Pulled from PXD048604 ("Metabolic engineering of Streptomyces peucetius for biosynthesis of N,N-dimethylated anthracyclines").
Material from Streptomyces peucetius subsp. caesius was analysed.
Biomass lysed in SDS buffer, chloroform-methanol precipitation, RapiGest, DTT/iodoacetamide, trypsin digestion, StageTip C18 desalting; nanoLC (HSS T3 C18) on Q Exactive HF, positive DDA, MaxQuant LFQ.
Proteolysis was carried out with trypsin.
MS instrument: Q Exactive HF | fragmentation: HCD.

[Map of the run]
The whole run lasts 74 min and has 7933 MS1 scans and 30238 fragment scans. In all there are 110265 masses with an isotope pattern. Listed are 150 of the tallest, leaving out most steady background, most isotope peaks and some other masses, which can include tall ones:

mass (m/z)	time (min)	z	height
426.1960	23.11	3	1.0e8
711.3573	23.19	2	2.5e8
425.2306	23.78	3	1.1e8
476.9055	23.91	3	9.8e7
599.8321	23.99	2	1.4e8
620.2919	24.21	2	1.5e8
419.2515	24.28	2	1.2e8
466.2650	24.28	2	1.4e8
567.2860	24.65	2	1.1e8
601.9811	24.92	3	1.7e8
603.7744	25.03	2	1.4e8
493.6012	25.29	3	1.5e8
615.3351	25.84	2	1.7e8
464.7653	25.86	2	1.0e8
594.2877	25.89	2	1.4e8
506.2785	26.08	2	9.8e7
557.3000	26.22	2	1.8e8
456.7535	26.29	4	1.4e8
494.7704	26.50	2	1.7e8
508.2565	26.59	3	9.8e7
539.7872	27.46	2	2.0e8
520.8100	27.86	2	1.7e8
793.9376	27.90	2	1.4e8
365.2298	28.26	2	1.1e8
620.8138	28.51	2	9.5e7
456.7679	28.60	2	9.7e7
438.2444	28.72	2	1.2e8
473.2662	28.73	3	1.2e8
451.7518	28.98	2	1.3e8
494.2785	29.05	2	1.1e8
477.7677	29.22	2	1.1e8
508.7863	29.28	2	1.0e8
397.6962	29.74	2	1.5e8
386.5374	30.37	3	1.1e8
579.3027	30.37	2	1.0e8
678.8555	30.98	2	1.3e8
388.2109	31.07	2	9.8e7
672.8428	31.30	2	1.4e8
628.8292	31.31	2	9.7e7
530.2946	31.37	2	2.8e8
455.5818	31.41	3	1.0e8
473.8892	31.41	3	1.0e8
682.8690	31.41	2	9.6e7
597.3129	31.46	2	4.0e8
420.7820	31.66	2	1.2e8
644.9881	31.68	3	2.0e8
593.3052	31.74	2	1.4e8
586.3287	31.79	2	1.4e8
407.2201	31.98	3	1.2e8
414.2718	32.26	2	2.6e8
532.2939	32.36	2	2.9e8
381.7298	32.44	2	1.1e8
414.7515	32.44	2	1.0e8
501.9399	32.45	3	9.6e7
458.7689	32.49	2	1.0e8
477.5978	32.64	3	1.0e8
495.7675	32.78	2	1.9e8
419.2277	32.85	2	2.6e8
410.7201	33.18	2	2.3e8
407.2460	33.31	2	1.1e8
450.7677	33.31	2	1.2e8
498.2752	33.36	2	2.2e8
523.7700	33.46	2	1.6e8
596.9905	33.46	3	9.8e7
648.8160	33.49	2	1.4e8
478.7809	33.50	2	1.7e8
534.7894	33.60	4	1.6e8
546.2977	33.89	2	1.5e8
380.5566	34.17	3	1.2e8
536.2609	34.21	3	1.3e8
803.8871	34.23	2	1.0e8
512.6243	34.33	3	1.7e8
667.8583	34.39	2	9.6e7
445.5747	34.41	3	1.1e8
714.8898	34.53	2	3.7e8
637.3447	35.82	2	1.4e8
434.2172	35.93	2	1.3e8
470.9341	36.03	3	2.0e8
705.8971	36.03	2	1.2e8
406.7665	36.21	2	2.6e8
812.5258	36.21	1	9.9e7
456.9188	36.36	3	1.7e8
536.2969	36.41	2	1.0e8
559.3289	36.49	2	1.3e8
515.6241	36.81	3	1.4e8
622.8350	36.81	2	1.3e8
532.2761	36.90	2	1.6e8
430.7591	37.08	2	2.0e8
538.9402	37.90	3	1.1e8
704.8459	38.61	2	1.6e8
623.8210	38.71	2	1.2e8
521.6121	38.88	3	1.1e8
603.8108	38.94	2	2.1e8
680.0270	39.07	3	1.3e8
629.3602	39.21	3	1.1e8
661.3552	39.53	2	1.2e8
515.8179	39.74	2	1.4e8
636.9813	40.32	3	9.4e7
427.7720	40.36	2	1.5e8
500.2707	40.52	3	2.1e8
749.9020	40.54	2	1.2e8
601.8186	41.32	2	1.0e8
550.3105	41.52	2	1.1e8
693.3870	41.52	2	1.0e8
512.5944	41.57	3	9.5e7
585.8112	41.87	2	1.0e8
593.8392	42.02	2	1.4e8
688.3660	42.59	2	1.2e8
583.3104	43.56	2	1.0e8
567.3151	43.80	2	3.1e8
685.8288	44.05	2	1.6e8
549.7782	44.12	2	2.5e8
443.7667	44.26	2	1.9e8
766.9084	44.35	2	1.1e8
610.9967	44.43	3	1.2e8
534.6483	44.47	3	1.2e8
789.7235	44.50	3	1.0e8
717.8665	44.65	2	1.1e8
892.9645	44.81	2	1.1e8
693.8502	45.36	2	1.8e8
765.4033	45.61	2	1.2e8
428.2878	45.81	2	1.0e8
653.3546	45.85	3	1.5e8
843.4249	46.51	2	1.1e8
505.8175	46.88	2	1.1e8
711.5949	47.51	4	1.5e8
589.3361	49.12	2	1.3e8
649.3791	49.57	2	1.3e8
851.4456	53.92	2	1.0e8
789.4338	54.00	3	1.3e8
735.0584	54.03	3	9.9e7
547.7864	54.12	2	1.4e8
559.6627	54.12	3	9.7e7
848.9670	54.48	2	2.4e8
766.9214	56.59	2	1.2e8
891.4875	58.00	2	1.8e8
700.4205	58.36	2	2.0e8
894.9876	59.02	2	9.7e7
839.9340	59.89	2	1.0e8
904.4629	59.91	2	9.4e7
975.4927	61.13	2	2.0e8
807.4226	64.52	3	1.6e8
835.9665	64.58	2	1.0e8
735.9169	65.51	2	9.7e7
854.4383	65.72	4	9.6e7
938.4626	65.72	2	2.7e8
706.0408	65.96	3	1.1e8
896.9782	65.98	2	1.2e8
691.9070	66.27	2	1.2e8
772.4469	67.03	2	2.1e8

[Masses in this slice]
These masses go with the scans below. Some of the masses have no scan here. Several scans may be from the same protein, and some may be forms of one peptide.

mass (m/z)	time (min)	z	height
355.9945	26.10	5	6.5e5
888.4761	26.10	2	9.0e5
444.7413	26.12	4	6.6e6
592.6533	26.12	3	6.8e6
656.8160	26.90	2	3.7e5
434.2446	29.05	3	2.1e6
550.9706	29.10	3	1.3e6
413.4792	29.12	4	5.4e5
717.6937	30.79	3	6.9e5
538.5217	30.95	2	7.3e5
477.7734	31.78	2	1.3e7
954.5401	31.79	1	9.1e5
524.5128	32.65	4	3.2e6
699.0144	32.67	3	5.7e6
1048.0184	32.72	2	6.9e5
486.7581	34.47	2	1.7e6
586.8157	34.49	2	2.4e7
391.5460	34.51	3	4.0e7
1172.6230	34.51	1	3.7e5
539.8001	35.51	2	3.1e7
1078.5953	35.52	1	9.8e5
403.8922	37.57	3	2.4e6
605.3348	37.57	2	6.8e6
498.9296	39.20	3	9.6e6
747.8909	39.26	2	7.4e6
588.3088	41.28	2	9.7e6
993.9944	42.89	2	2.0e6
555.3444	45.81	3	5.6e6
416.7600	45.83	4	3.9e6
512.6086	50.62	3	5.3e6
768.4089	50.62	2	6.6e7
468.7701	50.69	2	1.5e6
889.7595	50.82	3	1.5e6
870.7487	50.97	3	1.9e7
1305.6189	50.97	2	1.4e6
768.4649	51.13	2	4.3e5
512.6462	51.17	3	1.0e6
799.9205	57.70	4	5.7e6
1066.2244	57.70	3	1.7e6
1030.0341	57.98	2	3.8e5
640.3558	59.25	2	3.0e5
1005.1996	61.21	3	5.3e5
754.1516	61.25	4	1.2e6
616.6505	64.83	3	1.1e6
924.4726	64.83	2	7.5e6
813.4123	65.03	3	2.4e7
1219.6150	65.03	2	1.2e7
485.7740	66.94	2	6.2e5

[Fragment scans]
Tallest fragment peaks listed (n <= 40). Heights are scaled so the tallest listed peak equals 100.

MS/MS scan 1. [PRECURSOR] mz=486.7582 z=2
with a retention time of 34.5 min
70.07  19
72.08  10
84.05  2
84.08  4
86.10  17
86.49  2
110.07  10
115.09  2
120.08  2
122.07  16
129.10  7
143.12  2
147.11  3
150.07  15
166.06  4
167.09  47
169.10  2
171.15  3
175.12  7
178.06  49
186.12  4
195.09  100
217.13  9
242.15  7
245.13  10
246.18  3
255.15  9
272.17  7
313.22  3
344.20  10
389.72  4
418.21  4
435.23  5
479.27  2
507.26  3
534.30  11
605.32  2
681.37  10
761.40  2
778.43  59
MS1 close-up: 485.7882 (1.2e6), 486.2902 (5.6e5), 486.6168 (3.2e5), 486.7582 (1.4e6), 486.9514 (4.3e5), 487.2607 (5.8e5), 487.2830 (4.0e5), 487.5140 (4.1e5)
Fragment annotation: [(175.12, "y1"), (272.17, "y2"), (435.23, "y3"), (534.30, "y4"), (681.37, "y5"), (778.43, "y6"), (389.72, "y6²⁺"), (195.09, "b2"), (255.15, "y2-NH3"), (418.21, "y3-NH3"), (761.40, "y6-NH3"), (167.09, "a2"), (217.13, "PF-CO internal"), (245.13, "PF internal"), (344.20, "PFV internal"), (507.26, "PFVY internal"), (70.07, "imm(P)"), (72.08, "imm(V)"), (110.07, "imm(H)"), (120.08, "imm(F)")]
Sequence: GHPFVYPR (confidence 0.99)
From: Citrate synthase (OGH68_12335, A0ABY6I8L1)

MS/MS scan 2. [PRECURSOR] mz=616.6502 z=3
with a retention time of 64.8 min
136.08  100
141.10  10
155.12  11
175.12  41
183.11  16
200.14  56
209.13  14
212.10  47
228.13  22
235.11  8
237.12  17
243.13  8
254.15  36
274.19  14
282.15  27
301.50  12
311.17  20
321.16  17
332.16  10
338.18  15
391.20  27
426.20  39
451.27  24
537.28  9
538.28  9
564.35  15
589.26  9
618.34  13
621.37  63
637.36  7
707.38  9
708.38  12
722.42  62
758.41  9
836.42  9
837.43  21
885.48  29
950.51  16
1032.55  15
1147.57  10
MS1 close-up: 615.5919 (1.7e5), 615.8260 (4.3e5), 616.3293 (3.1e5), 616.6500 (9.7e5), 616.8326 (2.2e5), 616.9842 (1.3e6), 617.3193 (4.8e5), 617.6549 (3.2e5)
Fragment annotation: [(175.12, "y1"), (338.18, "y2"), (451.27, "y3"), (564.35, "y4"), (621.37, "y5"), (722.42, "y6"), (885.48, "y7"), (1032.55, "y8"), (1147.57, "y9"), (228.13, "b2"), (391.20, "b3"), (321.16, "y2-NH3"), (200.14, "a2"), (212.10, "PN internal"), (311.17, "PNV internal"), (426.20, "PNVD internal"), (136.08, "imm(Y)")]
Sequence: NLYPNVDFYTGLIYR (confidence 0.99)
From: Citrate synthase (OGH68_12335, A0ABY6I8L1)

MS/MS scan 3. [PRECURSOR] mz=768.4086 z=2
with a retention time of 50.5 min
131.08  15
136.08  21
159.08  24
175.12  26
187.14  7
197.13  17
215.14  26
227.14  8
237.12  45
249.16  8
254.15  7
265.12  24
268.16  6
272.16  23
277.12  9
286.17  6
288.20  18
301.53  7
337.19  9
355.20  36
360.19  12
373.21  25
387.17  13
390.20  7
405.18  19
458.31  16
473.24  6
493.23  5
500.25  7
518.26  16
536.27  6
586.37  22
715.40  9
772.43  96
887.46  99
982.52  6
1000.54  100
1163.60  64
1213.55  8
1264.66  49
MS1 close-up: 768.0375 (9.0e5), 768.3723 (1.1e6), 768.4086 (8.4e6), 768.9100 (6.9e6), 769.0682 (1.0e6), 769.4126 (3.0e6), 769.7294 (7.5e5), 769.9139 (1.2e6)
Fragment annotation: [(175.12, "y1"), (288.20, "y2"), (458.31, "y4"), (586.37, "y5"), (715.40, "y6"), (772.43, "y7"), (887.46, "y8"), (1000.54, "y9"), (1163.60, "y10"), (1264.66, "y11"), (159.08, "b2"), (272.16, "b3"), (373.21, "b4"), (536.27, "b5"), (982.52, "y9-H2O"), (254.15, "b3-H2O"), (355.20, "b4-H2O"), (518.26, "b5-H2O"), (131.08, "a2"), (187.14, "IT-CO internal"), (197.13, "IT-H2O internal"), (215.14, "IT internal"), (237.12, "TY-CO internal"), (265.12, "TY internal"), (268.16, "AIT-H2O internal"), (286.17, "AIT internal"), (493.23, "TYLD internal"), (136.08, "imm(Y)")]
Sequence: SAITYLDGEQGILR (confidence 0.99)
From: Citrate synthase (OGH68_12335, A0ABY6I8L1)

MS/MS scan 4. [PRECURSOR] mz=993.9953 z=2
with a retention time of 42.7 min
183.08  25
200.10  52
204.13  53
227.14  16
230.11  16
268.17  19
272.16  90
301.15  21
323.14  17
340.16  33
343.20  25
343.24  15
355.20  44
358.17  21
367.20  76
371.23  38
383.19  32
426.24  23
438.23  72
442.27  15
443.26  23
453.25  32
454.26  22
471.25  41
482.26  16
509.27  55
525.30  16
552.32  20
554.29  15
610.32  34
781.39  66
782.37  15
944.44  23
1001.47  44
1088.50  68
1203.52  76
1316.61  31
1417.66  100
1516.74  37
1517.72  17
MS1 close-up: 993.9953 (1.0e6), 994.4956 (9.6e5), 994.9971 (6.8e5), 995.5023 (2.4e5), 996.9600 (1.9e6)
Fragment annotation: -
Sequence: unassigned

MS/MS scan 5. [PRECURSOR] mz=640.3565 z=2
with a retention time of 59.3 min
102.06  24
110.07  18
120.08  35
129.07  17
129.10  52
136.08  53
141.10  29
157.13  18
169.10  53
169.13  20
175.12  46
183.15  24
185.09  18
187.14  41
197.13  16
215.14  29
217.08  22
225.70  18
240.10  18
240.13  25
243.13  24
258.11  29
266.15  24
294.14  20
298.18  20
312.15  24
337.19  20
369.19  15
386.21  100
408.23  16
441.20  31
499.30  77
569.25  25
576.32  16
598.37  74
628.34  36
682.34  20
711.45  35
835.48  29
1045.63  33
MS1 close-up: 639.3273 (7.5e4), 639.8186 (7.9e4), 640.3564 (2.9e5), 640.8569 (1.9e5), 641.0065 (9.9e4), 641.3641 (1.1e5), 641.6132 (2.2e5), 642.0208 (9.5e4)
Fragment annotation: [(175.12, "y1"), (386.21, "y4"), (499.30, "y5"), (598.37, "y6"), (711.45, "y7"), (312.15, "b3"), (441.20, "b4"), (569.25, "b5"), (682.34, "b6"), (369.19, "y4-NH3"), (294.14, "b3-H2O"), (102.06, "imm(E)")]
Sequence: (-17.03)-QSIEQLVLPGGR (confidence 0.98)
From: alanine transaminase (OGH68_23330, A0ABY6IAT2)

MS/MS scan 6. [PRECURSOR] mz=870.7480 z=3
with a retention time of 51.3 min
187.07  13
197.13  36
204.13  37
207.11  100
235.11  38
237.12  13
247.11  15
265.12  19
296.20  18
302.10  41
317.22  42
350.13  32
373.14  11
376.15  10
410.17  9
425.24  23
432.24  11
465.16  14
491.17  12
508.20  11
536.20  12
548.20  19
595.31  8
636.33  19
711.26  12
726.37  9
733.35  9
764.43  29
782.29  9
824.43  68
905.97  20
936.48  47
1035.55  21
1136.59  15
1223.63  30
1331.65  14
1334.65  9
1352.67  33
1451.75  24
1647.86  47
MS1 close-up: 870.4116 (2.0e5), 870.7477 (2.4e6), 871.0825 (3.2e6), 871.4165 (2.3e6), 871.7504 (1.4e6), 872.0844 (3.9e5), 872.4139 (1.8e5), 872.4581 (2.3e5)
Fragment annotation: [(204.13, "y2"), (317.22, "y3"), (432.24, "y4"), (636.33, "y6"), (764.43, "y7"), (936.48, "y9"), (1035.55, "y10"), (1136.59, "y11"), (1223.63, "y12"), (1352.67, "y13"), (1451.75, "y14"), (726.37, "y14²⁺"), (1647.86, "y16"), (824.43, "y16²⁺"), (905.97, "y17²⁺"), (235.11, "b2"), (350.13, "b3"), (536.20, "b5"), (1334.65, "y13-H2O"), (782.29, "b7-H2O"), (207.11, "a2"), (508.20, "a5"), (187.07, "AD internal"), (197.13, "PV internal"), (237.12, "YT-CO internal"), (247.11, "YT-H2O internal"), (265.12, "YT internal"), (296.20, "PVV internal"), (302.10, "DGE internal"), (373.14, "ADGE internal"), (425.24, "PVVE internal"), (465.16, "DGEY internal")]
Sequence: YADGEYTYPVVESTVGDKGFDIGK (confidence 0.99)
From: Citrate synthase (OGH68_12335, A0ABY6I8L1)

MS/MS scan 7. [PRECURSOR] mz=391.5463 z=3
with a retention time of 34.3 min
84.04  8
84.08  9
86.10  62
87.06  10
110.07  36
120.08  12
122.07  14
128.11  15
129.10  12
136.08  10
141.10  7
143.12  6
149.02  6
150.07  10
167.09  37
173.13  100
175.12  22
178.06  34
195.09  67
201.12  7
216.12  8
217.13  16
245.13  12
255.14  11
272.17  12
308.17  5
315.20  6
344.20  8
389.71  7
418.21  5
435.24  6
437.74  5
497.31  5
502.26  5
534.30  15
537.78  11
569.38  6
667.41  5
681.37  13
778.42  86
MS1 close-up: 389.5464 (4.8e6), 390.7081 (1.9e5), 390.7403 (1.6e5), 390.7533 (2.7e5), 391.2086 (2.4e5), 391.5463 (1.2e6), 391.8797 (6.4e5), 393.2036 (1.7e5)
Against scan 1, this peptide measures about 200.12 Da heavier. Shared peaks include scan 1's y1, y2, y3, y4, y5, y6 and y6²⁺.
Fragment annotation: [(175.12, "y1"), (272.17, "y2"), (435.24, "y3"), (534.30, "y4"), (681.37, "y5"), (778.42, "y6"), (389.71, "y6²⁺"), (201.12, "b2"), (255.14, "y2-NH3"), (418.21, "y3-NH3"), (173.13, "a2"), (167.09, "GH-CO internal"), (195.09, "GH internal"), (217.13, "PF-CO internal"), (245.13, "PF internal"), (308.17, "IGH internal"), (344.20, "PFV internal"), (86.10, "imm(L/I)"), (110.07, "imm(H)"), (120.08, "imm(F)"), (136.08, "imm(Y)")]
Sequence: SIGHPFVYPR (confidence 0.99)
From: Citrate synthase (OGH68_12335, A0ABY6I8L1)

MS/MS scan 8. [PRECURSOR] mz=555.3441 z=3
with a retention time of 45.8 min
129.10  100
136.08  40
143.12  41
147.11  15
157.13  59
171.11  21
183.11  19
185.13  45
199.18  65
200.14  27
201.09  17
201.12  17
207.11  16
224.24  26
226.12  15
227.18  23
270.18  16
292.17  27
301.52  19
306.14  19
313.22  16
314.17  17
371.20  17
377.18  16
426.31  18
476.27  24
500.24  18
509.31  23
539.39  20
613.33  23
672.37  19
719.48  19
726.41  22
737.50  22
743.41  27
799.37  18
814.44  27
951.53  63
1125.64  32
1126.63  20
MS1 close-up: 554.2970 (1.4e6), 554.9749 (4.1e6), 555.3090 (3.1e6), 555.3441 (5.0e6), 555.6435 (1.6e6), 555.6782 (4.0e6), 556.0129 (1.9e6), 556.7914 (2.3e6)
Fragment annotation: [(147.11, "y1"), (509.31, "y4"), (672.37, "y5"), (743.41, "y6"), (814.44, "y7"), (1125.64, "y10"), (227.18, "b2"), (426.31, "b4"), (539.39, "b5"), (737.50, "b7"), (129.10, "y1-H2O"), (719.48, "b7-H2O"), (199.18, "a2"), (306.14, "AAY internal"), (313.22, "LAK internal"), (377.18, "AAYA internal"), (136.08, "imm(Y)")]
Sequence: LLAKLPTIAAYAYKK (confidence 0.99)
From: Citrate synthase (OGH68_12335, A0ABY6I8L1)

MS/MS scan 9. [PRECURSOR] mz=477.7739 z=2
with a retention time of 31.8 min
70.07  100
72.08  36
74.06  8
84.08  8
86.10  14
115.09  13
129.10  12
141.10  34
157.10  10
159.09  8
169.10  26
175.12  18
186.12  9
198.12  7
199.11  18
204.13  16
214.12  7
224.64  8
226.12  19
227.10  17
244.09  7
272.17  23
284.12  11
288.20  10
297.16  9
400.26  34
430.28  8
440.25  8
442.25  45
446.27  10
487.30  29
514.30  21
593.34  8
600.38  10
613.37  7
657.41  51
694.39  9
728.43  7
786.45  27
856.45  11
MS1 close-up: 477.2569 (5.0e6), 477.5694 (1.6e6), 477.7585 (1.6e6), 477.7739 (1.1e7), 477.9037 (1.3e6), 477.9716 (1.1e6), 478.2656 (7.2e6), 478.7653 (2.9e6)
Fragment annotation: [(175.12, "y1"), (430.28, "y4"), (487.30, "y5"), (600.38, "y6"), (657.41, "y7"), (786.45, "y8"), (442.25, "y9²⁺"), (169.10, "b2"), (141.10, "a2"), (199.11, "PE-CO internal"), (227.10, "PE internal"), (284.12, "PEG internal"), (70.07, "imm(P)"), (72.08, "imm(V)"), (86.10, "imm(L/I)")]
Sequence: APEGLGGVVR (confidence 0.99)
Probably mixed in: VGGEVPELR (2+), giving b2 157.10, b3 214.12, y2 288.20, y4 514.30, y5 613.37, y8 856.45

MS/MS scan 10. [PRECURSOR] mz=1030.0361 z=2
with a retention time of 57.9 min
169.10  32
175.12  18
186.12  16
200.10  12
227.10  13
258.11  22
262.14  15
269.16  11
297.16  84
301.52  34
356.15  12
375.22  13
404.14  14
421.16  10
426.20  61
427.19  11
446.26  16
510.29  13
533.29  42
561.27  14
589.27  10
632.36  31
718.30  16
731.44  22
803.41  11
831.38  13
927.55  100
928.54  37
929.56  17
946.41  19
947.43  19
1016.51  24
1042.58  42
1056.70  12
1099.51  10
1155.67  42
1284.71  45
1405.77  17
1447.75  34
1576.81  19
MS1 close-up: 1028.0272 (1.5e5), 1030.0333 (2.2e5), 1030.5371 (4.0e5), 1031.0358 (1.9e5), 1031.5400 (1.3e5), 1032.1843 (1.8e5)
Fragment annotation: [(262.14, "y2"), (375.22, "y3"), (446.26, "y4"), (533.29, "y5"), (632.36, "y6"), (731.44, "y7"), (927.55, "y9"), (1042.58, "y10"), (1155.67, "y11"), (1284.71, "y12"), (1447.75, "y13"), (1576.81, "y14"), (169.10, "b2-H2O"), (200.10, "AQ internal"), (258.11, "QE internal"), (297.16, "PAQ internal"), (426.20, "PAQE internal"), (589.27, "PAQEY internal"), (718.30, "PAQEYE internal")]
Sequence: SVPAQEYELDPVVVSALDK (confidence 0.99)
From: Citrate synthase (OGH68_12335, A0ABY6I8L1)

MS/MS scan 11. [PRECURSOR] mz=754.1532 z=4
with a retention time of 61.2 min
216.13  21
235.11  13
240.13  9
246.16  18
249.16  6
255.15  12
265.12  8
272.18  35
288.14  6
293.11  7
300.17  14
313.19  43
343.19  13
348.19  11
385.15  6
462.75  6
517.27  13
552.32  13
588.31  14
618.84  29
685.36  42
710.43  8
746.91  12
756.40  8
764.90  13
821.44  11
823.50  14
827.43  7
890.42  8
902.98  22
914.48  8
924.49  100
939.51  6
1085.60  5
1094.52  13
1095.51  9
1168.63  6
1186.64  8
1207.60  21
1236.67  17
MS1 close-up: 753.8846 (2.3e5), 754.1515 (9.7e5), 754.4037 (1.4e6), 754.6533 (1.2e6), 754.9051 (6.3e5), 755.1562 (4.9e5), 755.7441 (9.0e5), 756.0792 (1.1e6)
Fragment annotation: [(246.16, "y2"), (517.27, "y5"), (588.31, "y6"), (685.36, "y7"), (343.19, "y7²⁺"), (756.40, "y8"), (827.43, "y9"), (924.49, "y10"), (462.75, "y10²⁺"), (1236.67, "y13"), (618.84, "y13²⁺"), (764.90, "y15²⁺"), (821.44, "y16²⁺"), (914.48, "y17²⁺"), (710.43, "b8"), (823.50, "b9"), (1085.60, "b11"), (1186.64, "b12"), (1207.60, "y23-H2O²⁺"), (1168.63, "b12-H2O"), (216.13, "a3"), (240.13, "PAA internal"), (265.12, "YE-CO internal"), (272.18, "WL-CO internal"), (288.14, "TW internal"), (293.11, "YE internal"), (300.17, "WL internal"), (313.19, "PSK internal"), (552.32, "PSKPAA internal")]
Sequence: VSGKPLAGLFDTWLYEPSKPAAPAAAEAR (confidence 0.99)

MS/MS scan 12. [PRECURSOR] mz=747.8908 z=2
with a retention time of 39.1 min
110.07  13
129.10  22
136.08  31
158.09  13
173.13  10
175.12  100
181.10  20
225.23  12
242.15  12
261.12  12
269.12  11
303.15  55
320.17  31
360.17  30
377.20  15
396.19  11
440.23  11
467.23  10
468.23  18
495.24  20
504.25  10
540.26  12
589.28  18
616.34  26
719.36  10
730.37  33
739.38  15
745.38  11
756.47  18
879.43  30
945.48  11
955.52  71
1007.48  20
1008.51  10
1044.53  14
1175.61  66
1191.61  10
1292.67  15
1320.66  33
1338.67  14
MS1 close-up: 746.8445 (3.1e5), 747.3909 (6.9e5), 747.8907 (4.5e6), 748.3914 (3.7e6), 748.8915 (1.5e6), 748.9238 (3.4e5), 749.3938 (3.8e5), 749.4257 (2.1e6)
Fragment annotation: [(175.12, "y1"), (616.34, "y5"), (745.38, "y6"), (955.52, "y8"), (1175.61, "y10"), (320.17, "b2"), (540.26, "b4"), (879.43, "b7"), (504.25, "b8²⁺"), (1191.61, "b10"), (1320.66, "b11"), (158.09, "y1-NH3"), (303.15, "b2-NH3"), (360.17, "b3-NH3"), (1292.67, "a11"), (739.38, "precursor-NH3²⁺"), (242.15, "QL internal"), (261.12, "YP internal"), (136.08, "imm(Y)")]
Sequence: YRGYPIEQLAER (confidence 0.99)
From: Citrate synthase (OGH68_12335, A0ABY6I8L1)

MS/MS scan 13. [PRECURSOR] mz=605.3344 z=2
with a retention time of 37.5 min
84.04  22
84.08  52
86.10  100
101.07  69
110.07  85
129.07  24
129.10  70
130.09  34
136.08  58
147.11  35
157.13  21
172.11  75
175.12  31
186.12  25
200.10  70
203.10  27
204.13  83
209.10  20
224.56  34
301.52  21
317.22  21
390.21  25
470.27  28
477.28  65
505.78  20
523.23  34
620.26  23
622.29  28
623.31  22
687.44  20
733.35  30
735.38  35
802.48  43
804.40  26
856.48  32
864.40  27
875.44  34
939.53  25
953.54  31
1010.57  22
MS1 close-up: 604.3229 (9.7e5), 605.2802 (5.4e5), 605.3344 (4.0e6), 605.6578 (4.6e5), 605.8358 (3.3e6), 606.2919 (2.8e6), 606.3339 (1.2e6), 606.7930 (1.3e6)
Fragment annotation: [(147.11, "y1"), (204.13, "y2"), (317.22, "y3"), (687.44, "y7"), (802.48, "y8"), (939.53, "y9"), (470.27, "y9²⁺"), (1010.57, "y10"), (505.78, "y10²⁺"), (129.07, "b1"), (200.10, "b2"), (523.23, "b5"), (622.29, "b6"), (735.38, "b7"), (129.10, "y1-H2O"), (130.09, "y1-NH3"), (186.12, "y2-H2O"), (804.40, "b8-H2O"), (875.44, "b9-H2O"), (101.07, "a1"), (172.11, "a2"), (209.10, "AH internal"), (84.08, "imm(K-NH3)"), (86.10, "imm(L/I)"), (110.07, "imm(H)")]
Sequence: (+57.02)-AAAHDVLSALGK (confidence 0.85); other (confidence 0.15)
From: Citrate synthase (OGH68_12335, A0ABY6I8L1)

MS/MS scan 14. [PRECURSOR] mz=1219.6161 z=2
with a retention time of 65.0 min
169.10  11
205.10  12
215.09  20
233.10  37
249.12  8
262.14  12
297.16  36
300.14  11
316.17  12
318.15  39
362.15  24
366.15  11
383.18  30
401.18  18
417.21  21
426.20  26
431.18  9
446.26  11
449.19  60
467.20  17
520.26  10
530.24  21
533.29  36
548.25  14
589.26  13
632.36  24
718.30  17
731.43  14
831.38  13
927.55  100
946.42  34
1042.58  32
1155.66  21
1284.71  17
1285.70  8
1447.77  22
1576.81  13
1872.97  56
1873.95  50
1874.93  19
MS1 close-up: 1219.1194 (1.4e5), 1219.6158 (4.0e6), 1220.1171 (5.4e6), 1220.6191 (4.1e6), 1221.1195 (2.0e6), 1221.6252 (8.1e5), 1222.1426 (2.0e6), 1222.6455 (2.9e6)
Compared with scan 10, the neutral mass is about 379.16 Da heavier. The peaks in common include that scan's y6, y7, y9, y10, y11, y12, y13 and y14.
Fragment annotation: [(262.14, "y2"), (446.26, "y4"), (533.29, "y5"), (632.36, "y6"), (731.43, "y7"), (927.55, "y9"), (1042.58, "y10"), (1155.66, "y11"), (1284.71, "y12"), (1447.77, "y13"), (1576.81, "y14"), (1872.97, "y17"), (233.10, "b2"), (467.20, "b4"), (215.09, "b2-H2O"), (362.15, "b3-H2O"), (449.19, "b4-H2O"), (548.25, "b5-H2O"), (205.10, "a2"), (169.10, "PA internal"), (249.12, "TF internal"), (297.16, "PAQ internal"), (426.20, "PAQE internal"), (589.26, "PAQEY internal"), (718.30, "PAQEYE internal")]
Sequence: MTFSVPAQEYELDPVVVSALDK (confidence 0.99)
From: Citrate synthase (OGH68_12335, A0ABY6I8L1)

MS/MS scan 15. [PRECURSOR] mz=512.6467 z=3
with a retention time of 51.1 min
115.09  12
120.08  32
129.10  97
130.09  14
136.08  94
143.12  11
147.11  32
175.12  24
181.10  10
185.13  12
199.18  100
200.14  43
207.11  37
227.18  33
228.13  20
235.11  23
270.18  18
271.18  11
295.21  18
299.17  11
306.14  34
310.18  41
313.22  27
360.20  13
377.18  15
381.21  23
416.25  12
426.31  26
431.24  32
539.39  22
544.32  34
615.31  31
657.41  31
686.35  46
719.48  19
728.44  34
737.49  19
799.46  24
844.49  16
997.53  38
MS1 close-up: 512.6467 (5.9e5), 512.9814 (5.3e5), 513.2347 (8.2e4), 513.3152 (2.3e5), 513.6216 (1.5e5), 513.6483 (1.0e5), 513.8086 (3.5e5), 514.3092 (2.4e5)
Relative to scan 8, this peptide measures about 128.09 Da lighter. The peaks in common include scan 8's b2, b4, b5, b7 and y1. Moved by the same mass: that scan's y4 to 381.21 (y3 here), y6 to 615.31 (y5 here), y7 to 686.35 (y6 here), y10 to 997.53 (y9 here).
Fragment annotation: [(147.11, "y1"), (310.18, "y2"), (381.21, "y3"), (615.31, "y5"), (686.35, "y6"), (997.53, "y9"), (227.18, "b2"), (426.31, "b4"), (539.39, "b5"), (737.49, "b7"), (129.10, "y1-H2O"), (130.09, "y1-NH3"), (719.48, "b7-H2O"), (199.18, "a2"), (185.13, "LA internal"), (200.14, "AK internal"), (207.11, "AY-CO internal"), (235.11, "AY internal"), (306.14, "AAY internal"), (313.22, "LAK internal"), (377.18, "AAYA internal"), (136.08, "imm(Y)")]
Sequence: LLAKLPTIAAYAYK (confidence 0.99)
From: Citrate synthase (OGH68_12335, A0ABY6I8L1)

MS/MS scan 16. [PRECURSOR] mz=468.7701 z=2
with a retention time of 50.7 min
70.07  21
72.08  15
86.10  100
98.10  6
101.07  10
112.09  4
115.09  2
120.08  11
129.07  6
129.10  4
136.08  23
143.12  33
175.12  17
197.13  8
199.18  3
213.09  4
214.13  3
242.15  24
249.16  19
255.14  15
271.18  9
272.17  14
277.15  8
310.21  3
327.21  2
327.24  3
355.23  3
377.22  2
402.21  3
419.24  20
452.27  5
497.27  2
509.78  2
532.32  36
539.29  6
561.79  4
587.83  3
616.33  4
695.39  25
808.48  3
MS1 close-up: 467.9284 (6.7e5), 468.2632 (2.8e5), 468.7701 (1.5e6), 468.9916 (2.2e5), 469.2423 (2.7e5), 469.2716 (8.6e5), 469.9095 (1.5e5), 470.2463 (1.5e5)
Fragment annotation: [(175.12, "y1"), (272.17, "y2"), (419.24, "y3"), (532.32, "y4"), (695.39, "y5"), (808.48, "y6"), (129.07, "b2"), (242.15, "b3"), (255.14, "y2-NH3"), (402.21, "y3-NH3"), (101.07, "a2"), (249.16, "LY-CO internal"), (277.15, "LY internal"), (70.07, "imm(P)"), (86.10, "imm(L/I)"), (112.09, "imm(R-NH3)"), (120.08, "imm(F)"), (136.08, "imm(Y)")]
Sequence: GALYLFPR (confidence 0.99)
From: alanine transaminase (OGH68_23330, A0ABY6IAT2)

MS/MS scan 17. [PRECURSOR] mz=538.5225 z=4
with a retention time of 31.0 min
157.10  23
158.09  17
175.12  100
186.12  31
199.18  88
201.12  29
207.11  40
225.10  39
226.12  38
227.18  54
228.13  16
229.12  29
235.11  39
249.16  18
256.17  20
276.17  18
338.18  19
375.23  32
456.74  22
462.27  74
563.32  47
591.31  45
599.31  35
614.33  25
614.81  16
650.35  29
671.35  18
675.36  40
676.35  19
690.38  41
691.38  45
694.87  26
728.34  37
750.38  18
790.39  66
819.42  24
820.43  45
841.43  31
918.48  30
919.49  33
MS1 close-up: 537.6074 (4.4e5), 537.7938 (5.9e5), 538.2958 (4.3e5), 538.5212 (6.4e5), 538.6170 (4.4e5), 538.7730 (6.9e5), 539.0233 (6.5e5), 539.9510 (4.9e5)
Fragment annotation: [(175.12, "y1"), (375.23, "y3"), (462.27, "y4"), (563.32, "y5"), (650.35, "y6"), (227.18, "b2"), (614.33, "b10²⁺"), (671.35, "b11²⁺"), (158.09, "y1-NH3"), (199.18, "a2")]
Sequence: LLILHADH(+57.02)EQNC(+57.02)STSTVR (confidence 0.15); LLILH(+57.02)ADHEQNC(+57.02)STSTVR (confidence 0.15); other (confidence 0.70)
Too few site-determining ions to place the modification firmly.
From: Citrate synthase (OGH68_12335, A0ABY6I8L1), if the peptide is right

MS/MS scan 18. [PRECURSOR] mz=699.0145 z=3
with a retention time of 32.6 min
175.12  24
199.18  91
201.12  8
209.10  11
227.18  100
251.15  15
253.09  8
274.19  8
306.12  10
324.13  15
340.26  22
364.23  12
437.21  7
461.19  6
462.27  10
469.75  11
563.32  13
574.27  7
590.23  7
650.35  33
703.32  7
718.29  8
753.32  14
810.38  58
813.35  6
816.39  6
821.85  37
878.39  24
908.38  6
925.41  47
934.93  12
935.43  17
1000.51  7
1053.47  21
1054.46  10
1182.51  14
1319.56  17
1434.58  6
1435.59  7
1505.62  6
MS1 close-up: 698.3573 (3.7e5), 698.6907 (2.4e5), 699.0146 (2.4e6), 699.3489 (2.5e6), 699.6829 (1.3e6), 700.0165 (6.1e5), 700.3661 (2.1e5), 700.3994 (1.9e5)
Fragment annotation: [(175.12, "y1"), (274.19, "y2"), (462.27, "y4"), (563.32, "y5"), (650.35, "y6"), (810.38, "y7"), (925.41, "y8"), (1053.47, "y9"), (1182.51, "y10"), (1319.56, "y11"), (1434.58, "y12"), (1505.62, "y13"), (753.32, "y13²⁺"), (821.85, "y14²⁺"), (878.39, "y15²⁺"), (934.93, "y16²⁺"), (227.18, "b2"), (340.26, "b3"), (908.38, "y8-NH3"), (199.18, "a2"), (201.12, "TV internal"), (209.10, "HA internal"), (251.15, "LH internal"), (253.09, "DH internal"), (324.13, "HAD internal"), (364.23, "ILH internal"), (437.21, "LHAD internal"), (461.19, "HADH internal"), (935.43, "y16²⁺ isotope"), (1435.59, "y12 isotope")]
Sequence: LLILHADHEQN(+0.98)C(+57.02)STSTVR (confidence 0.99)
From: Citrate synthase (OGH68_12335, A0ABY6I8L1)

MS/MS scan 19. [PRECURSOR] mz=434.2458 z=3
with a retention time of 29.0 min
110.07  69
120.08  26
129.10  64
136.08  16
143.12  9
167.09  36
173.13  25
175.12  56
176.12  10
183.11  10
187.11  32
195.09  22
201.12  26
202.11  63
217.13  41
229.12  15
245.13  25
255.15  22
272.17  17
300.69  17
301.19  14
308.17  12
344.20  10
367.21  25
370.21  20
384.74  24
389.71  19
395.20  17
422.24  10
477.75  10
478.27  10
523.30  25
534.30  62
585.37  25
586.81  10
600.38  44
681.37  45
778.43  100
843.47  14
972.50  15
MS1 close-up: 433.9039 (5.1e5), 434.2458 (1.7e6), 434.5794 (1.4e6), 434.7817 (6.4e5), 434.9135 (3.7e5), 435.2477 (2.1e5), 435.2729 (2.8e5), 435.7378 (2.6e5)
Against scan 7, the neutral mass is about 128.10 Da heavier. The peaks in common include that scan's y1, y2, y4, y5, y6 and y6²⁺.
Fragment annotation: [(175.12, "y1"), (272.17, "y2"), (534.30, "y4"), (681.37, "y5"), (778.43, "y6"), (389.71, "y6²⁺"), (972.50, "y8"), (586.81, "y10²⁺"), (523.30, "b5"), (255.15, "y2-NH3"), (167.09, "GH-CO internal"), (173.13, "SI-CO internal"), (183.11, "SI-H2O internal"), (195.09, "GH internal"), (201.12, "SI internal"), (217.13, "PF-CO internal"), (245.13, "PF internal"), (308.17, "IGH internal"), (344.20, "PFV internal"), (395.20, "SIGH internal"), (110.07, "imm(H)"), (120.08, "imm(F)"), (136.08, "imm(Y)")]
Sequence: KSIGHPFVYPR (confidence 0.99)
From: Citrate synthase (OGH68_12335, A0ABY6I8L1)

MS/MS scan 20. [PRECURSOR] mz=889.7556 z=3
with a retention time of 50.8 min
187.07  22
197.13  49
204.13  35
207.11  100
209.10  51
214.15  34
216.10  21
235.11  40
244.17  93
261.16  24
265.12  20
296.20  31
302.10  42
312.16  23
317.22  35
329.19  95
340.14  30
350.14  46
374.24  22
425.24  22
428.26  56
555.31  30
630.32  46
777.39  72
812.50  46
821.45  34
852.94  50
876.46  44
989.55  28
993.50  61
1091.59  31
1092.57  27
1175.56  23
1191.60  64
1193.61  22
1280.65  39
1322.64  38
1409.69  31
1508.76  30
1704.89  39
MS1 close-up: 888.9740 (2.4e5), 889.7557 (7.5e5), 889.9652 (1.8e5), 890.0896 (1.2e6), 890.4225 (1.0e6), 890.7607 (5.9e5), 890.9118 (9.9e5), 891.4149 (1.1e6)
Fragment annotation: [(204.13, "y2"), (317.22, "y3"), (821.45, "y7"), (993.50, "y9"), (1092.57, "y10"), (1193.61, "y11"), (1280.65, "y12"), (1409.69, "y13"), (1508.76, "y14"), (1704.89, "y16"), (852.94, "y16²⁺"), (235.11, "b2"), (350.14, "b3"), (207.11, "a2"), (296.20, "PVV internal"), (302.10, "DGE internal"), (425.24, "PVVE internal")]
Sequence: YADGEYTYPVVESTVGDK(+57.02)GFDIGK (confidence 0.50); YADGEYTYPVVESTVGDKGFDIGK(+57.02) (confidence 0.15); YADGEYTYPVVESTVGDKGFD(+57.02)IGK (confidence 0.10); other (confidence 0.25)
Too few site-determining ions to place the modification firmly.
From: Citrate synthase (OGH68_12335, A0ABY6I8L1), if the peptide is right

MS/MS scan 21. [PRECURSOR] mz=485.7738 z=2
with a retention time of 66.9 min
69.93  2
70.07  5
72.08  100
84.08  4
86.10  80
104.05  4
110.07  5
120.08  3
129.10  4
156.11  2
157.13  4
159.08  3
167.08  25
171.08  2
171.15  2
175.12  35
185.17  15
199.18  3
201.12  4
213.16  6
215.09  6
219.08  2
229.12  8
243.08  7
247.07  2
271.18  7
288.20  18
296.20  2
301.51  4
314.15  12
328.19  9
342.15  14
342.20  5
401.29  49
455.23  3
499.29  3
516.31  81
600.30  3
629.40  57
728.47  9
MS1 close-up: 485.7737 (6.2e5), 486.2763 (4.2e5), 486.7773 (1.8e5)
Fragment annotation: [(175.12, "y1"), (288.20, "y2"), (401.29, "y3"), (516.31, "y4"), (629.40, "y5"), (728.47, "y6"), (243.08, "b2"), (342.15, "b3"), (455.23, "b4"), (271.18, "y2-NH3"), (499.29, "y4-NH3"), (215.09, "a2"), (314.15, "a3"), (185.17, "VL-CO internal"), (201.12, "LD-CO internal"), (213.16, "VL internal"), (229.12, "LD internal"), (328.19, "VLD internal"), (342.20, "LDL internal"), (72.08, "imm(V)"), (86.10, "imm(L/I)"), (104.05, "imm(M)")]
Sequence: (-17.03)-QMVLDLLR (confidence 0.99)
From: alanine transaminase (OGH68_23330, A0ABY6IAT2)

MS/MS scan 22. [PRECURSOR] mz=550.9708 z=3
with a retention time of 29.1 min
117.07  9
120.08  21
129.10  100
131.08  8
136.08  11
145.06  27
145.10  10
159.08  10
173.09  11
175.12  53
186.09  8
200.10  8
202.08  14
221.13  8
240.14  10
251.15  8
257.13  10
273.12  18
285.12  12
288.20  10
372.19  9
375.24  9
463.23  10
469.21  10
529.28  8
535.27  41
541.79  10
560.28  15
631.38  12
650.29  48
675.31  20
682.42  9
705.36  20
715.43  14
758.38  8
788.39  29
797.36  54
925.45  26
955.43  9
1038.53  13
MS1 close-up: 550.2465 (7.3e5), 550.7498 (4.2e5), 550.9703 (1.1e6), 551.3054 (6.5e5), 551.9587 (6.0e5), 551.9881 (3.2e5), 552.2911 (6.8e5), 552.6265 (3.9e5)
Fragment annotation: [(175.12, "y1"), (560.28, "y5"), (675.31, "y6"), (788.39, "y7"), (925.45, "y8"), (463.23, "y8²⁺"), (1038.53, "y9"), (705.36, "y13²⁺"), (257.13, "ANA internal"), (273.12, "SGQ internal"), (372.19, "SGQV internal")]
Sequence: LKSGQVLHLDEANAR (confidence 0.99)
Probably mixed in: SGGTFDC(+57.02)SLR (2+), giving b2 145.06, b3 202.08, y2 288.20, y3 375.24, y4 535.27, y5 650.29, y6 797.36, y8 955.43

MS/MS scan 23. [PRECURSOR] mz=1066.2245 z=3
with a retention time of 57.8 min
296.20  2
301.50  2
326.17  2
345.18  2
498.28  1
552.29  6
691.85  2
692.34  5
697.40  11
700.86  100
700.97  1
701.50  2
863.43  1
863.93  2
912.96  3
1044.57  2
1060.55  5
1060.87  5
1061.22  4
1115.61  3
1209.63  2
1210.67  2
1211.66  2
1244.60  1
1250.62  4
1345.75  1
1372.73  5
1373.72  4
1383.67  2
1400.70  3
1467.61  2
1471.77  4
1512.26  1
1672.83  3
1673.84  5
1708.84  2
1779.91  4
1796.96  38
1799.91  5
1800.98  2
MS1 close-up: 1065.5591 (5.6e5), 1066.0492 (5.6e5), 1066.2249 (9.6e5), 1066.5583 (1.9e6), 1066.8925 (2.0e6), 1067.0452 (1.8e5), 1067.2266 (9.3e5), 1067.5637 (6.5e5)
Fragment annotation: [(552.29, "y10²⁺"), (1400.70, "y13"), (700.86, "y13²⁺"), (863.43, "y16²⁺"), (912.96, "y17²⁺"), (1250.62, "y23²⁺"), (697.40, "b6"), (1044.57, "b9"), (1115.61, "b10"), (1372.73, "b12"), (1471.77, "b13"), (1796.96, "b16"), (498.28, "y4-NH3"), (1383.67, "y13-NH3"), (691.85, "y13-H2O²⁺"), (692.34, "y13-NH3²⁺"), (1708.84, "y16-NH3"), (1512.26, "y28-NH3²⁺"), (1779.91, "b16-NH3"), (1060.55, "precursor-NH3³⁺"), (326.17, "EVP internal"), (863.93, "y16²⁺ isotope")]
Sequence: RVVLNDFSLAQEVPLDPAEAQAGFNPSRR (confidence 0.90)

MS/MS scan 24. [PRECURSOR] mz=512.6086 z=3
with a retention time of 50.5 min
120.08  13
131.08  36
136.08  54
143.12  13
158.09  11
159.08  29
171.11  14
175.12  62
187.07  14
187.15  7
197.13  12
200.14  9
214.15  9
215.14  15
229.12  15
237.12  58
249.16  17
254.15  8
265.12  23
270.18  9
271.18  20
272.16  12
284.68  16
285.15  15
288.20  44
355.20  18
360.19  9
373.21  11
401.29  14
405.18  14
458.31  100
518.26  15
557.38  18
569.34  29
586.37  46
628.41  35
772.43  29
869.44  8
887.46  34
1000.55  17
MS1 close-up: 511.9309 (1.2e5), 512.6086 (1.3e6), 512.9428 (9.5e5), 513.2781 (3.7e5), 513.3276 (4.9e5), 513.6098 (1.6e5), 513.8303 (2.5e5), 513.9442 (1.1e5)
Same neutral mass as scan 3, in a different charge state and at about the same time. Shared peaks include that scan's b4, y1, y2, y4, y5, y7, y8 and y9.
Fragment annotation: [(175.12, "y1"), (288.20, "y2"), (401.29, "y3"), (458.31, "y4"), (586.37, "y5"), (772.43, "y7"), (887.46, "y8"), (1000.55, "y9"), (159.08, "b2"), (272.16, "b3"), (373.21, "b4"), (158.09, "y1-NH3"), (271.18, "y2-NH3"), (569.34, "y5-NH3"), (869.44, "y8-H2O"), (254.15, "b3-H2O"), (355.20, "b4-H2O"), (518.26, "b5-H2O"), (131.08, "a2"), (143.12, "GI-CO internal"), (171.11, "GI internal"), (187.07, "GE internal"), (187.15, "IT-CO internal"), (197.13, "IT-H2O internal"), (215.14, "IT internal"), (229.12, "LD internal"), (237.12, "TY-CO internal"), (265.12, "TY internal"), (136.08, "imm(Y)")]
Sequence: SAITYLDGEQGILR (confidence 0.99)
From: Citrate synthase (OGH68_12335, A0ABY6I8L1)

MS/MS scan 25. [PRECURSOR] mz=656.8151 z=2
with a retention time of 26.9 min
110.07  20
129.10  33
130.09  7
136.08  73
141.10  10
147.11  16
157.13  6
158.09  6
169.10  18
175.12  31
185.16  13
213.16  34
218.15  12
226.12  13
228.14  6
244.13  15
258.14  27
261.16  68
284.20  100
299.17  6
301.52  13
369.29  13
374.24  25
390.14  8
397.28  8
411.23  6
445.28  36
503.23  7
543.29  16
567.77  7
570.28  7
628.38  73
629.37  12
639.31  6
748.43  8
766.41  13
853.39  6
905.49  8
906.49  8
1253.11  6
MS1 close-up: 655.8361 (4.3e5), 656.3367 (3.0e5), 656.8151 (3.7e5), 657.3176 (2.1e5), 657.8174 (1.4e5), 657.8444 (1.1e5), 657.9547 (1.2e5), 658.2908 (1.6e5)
Fragment annotation: -
Sequence: no peptide assigned

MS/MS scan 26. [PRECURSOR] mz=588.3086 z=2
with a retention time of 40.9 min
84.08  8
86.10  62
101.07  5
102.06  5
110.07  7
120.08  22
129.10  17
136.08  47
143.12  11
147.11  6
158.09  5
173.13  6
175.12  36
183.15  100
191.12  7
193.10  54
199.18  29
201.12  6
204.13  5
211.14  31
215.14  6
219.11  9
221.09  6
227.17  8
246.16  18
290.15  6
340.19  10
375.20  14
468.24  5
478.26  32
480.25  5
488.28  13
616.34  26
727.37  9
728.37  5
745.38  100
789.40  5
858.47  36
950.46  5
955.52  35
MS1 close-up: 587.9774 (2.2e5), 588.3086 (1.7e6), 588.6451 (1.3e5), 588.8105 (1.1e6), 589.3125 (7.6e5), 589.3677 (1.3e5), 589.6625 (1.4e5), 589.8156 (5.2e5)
Against scan 12, the neutral mass is about 319.16 Da lighter. Shared peaks include scan 12's y1, y5, y6 and y8. Moved by the same mass: scan 12's b4 to 221.09 (b2 here).
Fragment annotation: [(175.12, "y1"), (375.20, "y3"), (488.28, "y4"), (616.34, "y5"), (745.38, "y6"), (858.47, "y7"), (955.52, "y8"), (478.26, "y8²⁺"), (221.09, "b2"), (158.09, "y1-NH3"), (727.37, "y6-H2O"), (193.10, "a2"), (290.15, "a3"), (183.15, "PI-CO internal"), (211.14, "PI internal"), (340.19, "PIE internal"), (468.24, "PIEQ internal"), (86.10, "imm(L/I)"), (101.07, "imm(Q)"), (102.06, "imm(E)"), (136.08, "imm(Y)")]
Sequence: GYPIEQLAER (confidence 0.99)
From: Citrate synthase (OGH68_12335, A0ABY6I8L1)

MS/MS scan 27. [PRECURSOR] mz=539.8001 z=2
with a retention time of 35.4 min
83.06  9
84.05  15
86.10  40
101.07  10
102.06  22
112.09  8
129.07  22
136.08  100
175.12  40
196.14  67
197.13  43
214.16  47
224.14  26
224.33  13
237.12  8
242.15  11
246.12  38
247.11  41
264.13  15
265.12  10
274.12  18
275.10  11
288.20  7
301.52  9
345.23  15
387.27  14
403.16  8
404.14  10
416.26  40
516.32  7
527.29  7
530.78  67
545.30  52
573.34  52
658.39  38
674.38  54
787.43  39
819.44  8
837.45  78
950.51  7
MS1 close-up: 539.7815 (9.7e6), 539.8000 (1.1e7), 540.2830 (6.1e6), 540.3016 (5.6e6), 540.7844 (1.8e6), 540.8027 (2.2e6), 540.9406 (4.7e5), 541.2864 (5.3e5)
Fragment annotation: [(175.12, "y1"), (288.20, "y2"), (387.27, "y3"), (516.32, "y4"), (573.34, "y5"), (674.38, "y6"), (837.45, "y7"), (242.15, "b2"), (819.44, "y7-H2O"), (224.14, "b2-H2O"), (101.07, "a1"), (214.16, "a2"), (237.12, "YT-CO internal"), (247.11, "YT-H2O internal"), (265.12, "YT internal"), (84.05, "imm(E-H2O)"), (86.10, "imm(L/I)"), (102.06, "imm(E)"), (112.09, "imm(R-NH3)"), (136.08, "imm(Y)")]
Sequence: QIYTGEVLR (confidence 0.99)
From: Citrate synthase (OGH68_12335, A0ABY6I8L1)

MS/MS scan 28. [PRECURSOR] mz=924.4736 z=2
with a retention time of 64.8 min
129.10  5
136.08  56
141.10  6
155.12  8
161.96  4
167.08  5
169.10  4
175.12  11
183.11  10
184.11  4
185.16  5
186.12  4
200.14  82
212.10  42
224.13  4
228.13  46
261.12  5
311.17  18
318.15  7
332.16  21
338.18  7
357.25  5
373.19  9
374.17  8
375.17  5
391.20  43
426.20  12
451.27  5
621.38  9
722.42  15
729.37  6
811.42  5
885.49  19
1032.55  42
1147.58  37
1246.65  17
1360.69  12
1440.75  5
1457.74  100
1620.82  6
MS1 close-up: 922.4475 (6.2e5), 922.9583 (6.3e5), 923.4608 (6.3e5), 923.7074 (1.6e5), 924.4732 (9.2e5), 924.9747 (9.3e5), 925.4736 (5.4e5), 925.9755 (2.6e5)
Same neutral mass as scan 2, in a different charge state and at about the same time. Shared peaks include scan 2's y1, y2, y3, y5, y6, y7, y8 and y9.
Fragment annotation: [(175.12, "y1"), (338.18, "y2"), (451.27, "y3"), (621.38, "y5"), (722.42, "y6"), (885.49, "y7"), (1032.55, "y8"), (1147.58, "y9"), (1246.65, "y10"), (1360.69, "y11"), (1457.74, "y12"), (729.37, "y12²⁺"), (1620.82, "y13"), (228.13, "b2"), (391.20, "b3"), (373.19, "b3-H2O"), (374.17, "b3-NH3"), (200.14, "a2"), (184.11, "PN-CO internal"), (212.10, "PN internal"), (261.12, "YP internal"), (311.17, "PNV internal"), (375.17, "YPN internal"), (426.20, "PNVD internal"), (136.08, "imm(Y)")]
Sequence: NLYPNVDFYTGLIYR (confidence 0.99)
From: Citrate synthase (OGH68_12335, A0ABY6I8L1)

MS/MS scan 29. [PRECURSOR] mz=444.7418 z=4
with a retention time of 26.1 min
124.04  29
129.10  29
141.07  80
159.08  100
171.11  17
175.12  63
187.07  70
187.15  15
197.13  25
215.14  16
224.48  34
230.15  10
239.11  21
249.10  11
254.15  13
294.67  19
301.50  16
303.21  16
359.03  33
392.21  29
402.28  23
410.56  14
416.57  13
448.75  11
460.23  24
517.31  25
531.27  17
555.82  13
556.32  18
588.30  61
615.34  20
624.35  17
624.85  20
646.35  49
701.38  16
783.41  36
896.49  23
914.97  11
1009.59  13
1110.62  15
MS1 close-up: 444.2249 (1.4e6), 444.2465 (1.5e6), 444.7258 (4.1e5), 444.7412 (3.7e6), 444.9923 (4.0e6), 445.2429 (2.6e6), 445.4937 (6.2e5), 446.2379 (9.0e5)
Fragment annotation: [(175.12, "y1"), (303.21, "y2"), (402.28, "y3"), (517.31, "y4"), (646.35, "y5"), (783.41, "y6"), (392.21, "y6²⁺"), (896.49, "y7"), (448.75, "y7²⁺"), (1009.59, "y8"), (1110.62, "y9"), (555.82, "y9²⁺"), (624.35, "y10²⁺"), (416.57, "y10³⁺"), (187.07, "b2"), (615.34, "y10-H2O²⁺"), (159.08, "a2"), (187.15, "IT-CO internal"), (197.13, "IT-H2O internal"), (215.14, "IT internal"), (239.11, "HT internal"), (556.32, "y9²⁺ isotope"), (624.85, "y10²⁺ isotope")]
Sequence: GEITQHTLLHEDVKR (confidence 0.99)
From: Citrate synthase (OGH68_12335, A0ABY6I8L1)

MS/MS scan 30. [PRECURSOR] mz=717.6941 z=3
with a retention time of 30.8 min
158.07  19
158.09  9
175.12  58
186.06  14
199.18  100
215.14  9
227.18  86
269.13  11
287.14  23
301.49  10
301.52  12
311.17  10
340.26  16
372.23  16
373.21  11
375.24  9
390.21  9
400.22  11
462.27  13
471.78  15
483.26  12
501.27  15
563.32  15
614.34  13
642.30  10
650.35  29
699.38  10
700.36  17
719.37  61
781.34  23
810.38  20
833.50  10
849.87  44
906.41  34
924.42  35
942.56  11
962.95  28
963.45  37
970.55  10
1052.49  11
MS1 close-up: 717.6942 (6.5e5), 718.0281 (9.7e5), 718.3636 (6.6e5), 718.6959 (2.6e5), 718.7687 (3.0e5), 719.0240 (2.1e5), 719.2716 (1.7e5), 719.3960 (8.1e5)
Fragment annotation: [(175.12, "y1"), (375.24, "y3"), (462.27, "y4"), (563.32, "y5"), (650.35, "y6"), (810.38, "y7"), (924.42, "y8"), (1052.49, "y9"), (781.34, "y13²⁺"), (849.87, "y14²⁺"), (906.41, "y15²⁺"), (962.95, "y16²⁺"), (642.30, "y16³⁺"), (227.18, "b2"), (340.26, "b3"), (833.50, "b7"), (970.55, "b8"), (614.34, "b10²⁺"), (158.09, "y1-NH3"), (199.18, "a2"), (942.56, "a8"), (963.45, "y16²⁺ isotope")]
Sequence: LLILHAD(+57.02)HEQNC(+57.02)STSTVR (confidence 0.40); LLILHADH(+57.02)EQNC(+57.02)STSTVR (confidence 0.20); LLILH(+57.02)ADHEQNC(+57.02)STSTVR (confidence 0.10); other (confidence 0.30)
Too few site-determining ions to place the modification firmly.
From: Citrate synthase (OGH68_12335, A0ABY6I8L1), if the peptide is right

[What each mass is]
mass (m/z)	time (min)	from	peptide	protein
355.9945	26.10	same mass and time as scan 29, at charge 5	GEITQHTLLHEDVKR	Citrate synthase (A0ABY6I8L1)
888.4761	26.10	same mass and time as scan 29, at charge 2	GEITQHTLLHEDVKR	Citrate synthase (A0ABY6I8L1)
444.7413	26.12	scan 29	GEITQHTLLHEDVKR	Citrate synthase (A0ABY6I8L1)
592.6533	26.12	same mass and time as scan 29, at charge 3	GEITQHTLLHEDVKR	Citrate synthase (A0ABY6I8L1)
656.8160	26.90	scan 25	unknown	-
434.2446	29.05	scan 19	KSIGHPFVYPR	Citrate synthase (A0ABY6I8L1)
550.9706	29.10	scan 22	LKSGQVLHLDEANAR	-
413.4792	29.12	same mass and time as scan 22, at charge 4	LKSGQVLHLDEANAR	-
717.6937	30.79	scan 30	LLILHAD(+57.02)HEQNC(+57.02)STSTVR (only a guess)	Citrate synthase (A0ABY6I8L1), if the peptide is right
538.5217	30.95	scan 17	LLILHADH(+57.02)EQNC(+57.02)STSTVR (only a guess)	Citrate synthase (A0ABY6I8L1), if the peptide is right
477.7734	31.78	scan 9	APEGLGGVVR	-
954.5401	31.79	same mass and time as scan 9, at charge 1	APEGLGGVVR	-
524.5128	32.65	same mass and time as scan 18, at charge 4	LLILHADHEQN(+0.98)C(+57.02)STSTVR	Citrate synthase (A0ABY6I8L1)
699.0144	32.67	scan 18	LLILHADHEQN(+0.98)C(+57.02)STSTVR	Citrate synthase (A0ABY6I8L1)
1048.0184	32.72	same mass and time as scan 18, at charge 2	LLILHADHEQN(+0.98)C(+57.02)STSTVR	Citrate synthase (A0ABY6I8L1)
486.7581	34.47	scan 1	GHPFVYPR	Citrate synthase (A0ABY6I8L1)
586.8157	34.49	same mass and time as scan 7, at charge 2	SIGHPFVYPR	Citrate synthase (A0ABY6I8L1)
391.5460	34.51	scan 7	SIGHPFVYPR	Citrate synthase (A0ABY6I8L1)
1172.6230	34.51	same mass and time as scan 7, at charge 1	SIGHPFVYPR	Citrate synthase (A0ABY6I8L1)
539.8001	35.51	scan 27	QIYTGEVLR	Citrate synthase (A0ABY6I8L1)
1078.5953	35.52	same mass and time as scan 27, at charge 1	QIYTGEVLR	Citrate synthase (A0ABY6I8L1)
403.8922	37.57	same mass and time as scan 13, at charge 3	(+57.02)-AAAHDVLSALGK	Citrate synthase (A0ABY6I8L1)
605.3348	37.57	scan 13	(+57.02)-AAAHDVLSALGK	Citrate synthase (A0ABY6I8L1)
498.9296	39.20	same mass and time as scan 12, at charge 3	YRGYPIEQLAER	Citrate synthase (A0ABY6I8L1)
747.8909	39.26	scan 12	YRGYPIEQLAER	Citrate synthase (A0ABY6I8L1)
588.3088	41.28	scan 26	GYPIEQLAER	Citrate synthase (A0ABY6I8L1)
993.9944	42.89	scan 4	unknown	-
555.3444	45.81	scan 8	LLAKLPTIAAYAYKK	Citrate synthase (A0ABY6I8L1)
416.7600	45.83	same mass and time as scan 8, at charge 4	LLAKLPTIAAYAYKK	Citrate synthase (A0ABY6I8L1)
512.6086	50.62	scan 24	SAITYLDGEQGILR	Citrate synthase (A0ABY6I8L1)
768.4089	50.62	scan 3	SAITYLDGEQGILR	Citrate synthase (A0ABY6I8L1)
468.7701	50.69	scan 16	GALYLFPR	alanine transaminase (A0ABY6IAT2)
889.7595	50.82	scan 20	YADGEYTYPVVESTVGDK(+57.02)GFDIGK (only a guess)	Citrate synthase (A0ABY6I8L1), if the peptide is right
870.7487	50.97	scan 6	YADGEYTYPVVESTVGDKGFDIGK	Citrate synthase (A0ABY6I8L1)
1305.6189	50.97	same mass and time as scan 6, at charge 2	YADGEYTYPVVESTVGDKGFDIGK	Citrate synthase (A0ABY6I8L1)
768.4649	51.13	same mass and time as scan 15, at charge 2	LLAKLPTIAAYAYK	Citrate synthase (A0ABY6I8L1)
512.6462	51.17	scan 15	LLAKLPTIAAYAYK	Citrate synthase (A0ABY6I8L1)
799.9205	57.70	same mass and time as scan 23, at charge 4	RVVLNDFSLAQEVPLDPAEAQAGFNPSRR	-
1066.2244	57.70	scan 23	RVVLNDFSLAQEVPLDPAEAQAGFNPSRR	-
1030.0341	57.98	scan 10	SVPAQEYELDPVVVSALDK	Citrate synthase (A0ABY6I8L1)
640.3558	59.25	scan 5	(-17.03)-QSIEQLVLPGGR	alanine transaminase (A0ABY6IAT2)
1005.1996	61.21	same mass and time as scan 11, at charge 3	VSGKPLAGLFDTWLYEPSKPAAPAAAEAR	-
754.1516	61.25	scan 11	VSGKPLAGLFDTWLYEPSKPAAPAAAEAR	-
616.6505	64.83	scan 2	NLYPNVDFYTGLIYR	Citrate synthase (A0ABY6I8L1)
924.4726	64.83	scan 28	NLYPNVDFYTGLIYR	Citrate synthase (A0ABY6I8L1)
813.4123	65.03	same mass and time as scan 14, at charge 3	MTFSVPAQEYELDPVVVSALDK	Citrate synthase (A0ABY6I8L1)
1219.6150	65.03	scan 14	MTFSVPAQEYELDPVVVSALDK	Citrate synthase (A0ABY6I8L1)
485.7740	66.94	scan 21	(-17.03)-QMVLDLLR	alanine transaminase (A0ABY6IAT2)

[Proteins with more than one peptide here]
- Scans 1, 2, 3, 6, 7, 8, 10, 12, 13, 14, 15, 18, 19, 24, 26, 27, 28 and 29: 16 peptides of Citrate synthase (OGH68_12335, A0ABY6I8L1). These scans cover residues 10-33, 55-80, 106-120, 165-189, 201-240, 322-333, 358-372 and 413-421 of its 429 residues. Scans 17, 20 and 30 may belong here too.
- Scans 5, 16 and 21: 3 peptides of alanine transaminase (OGH68_23330, A0ABY6IAT2). These scans cover residues 292-303, 328-335 and 348-355 of its 403 residues.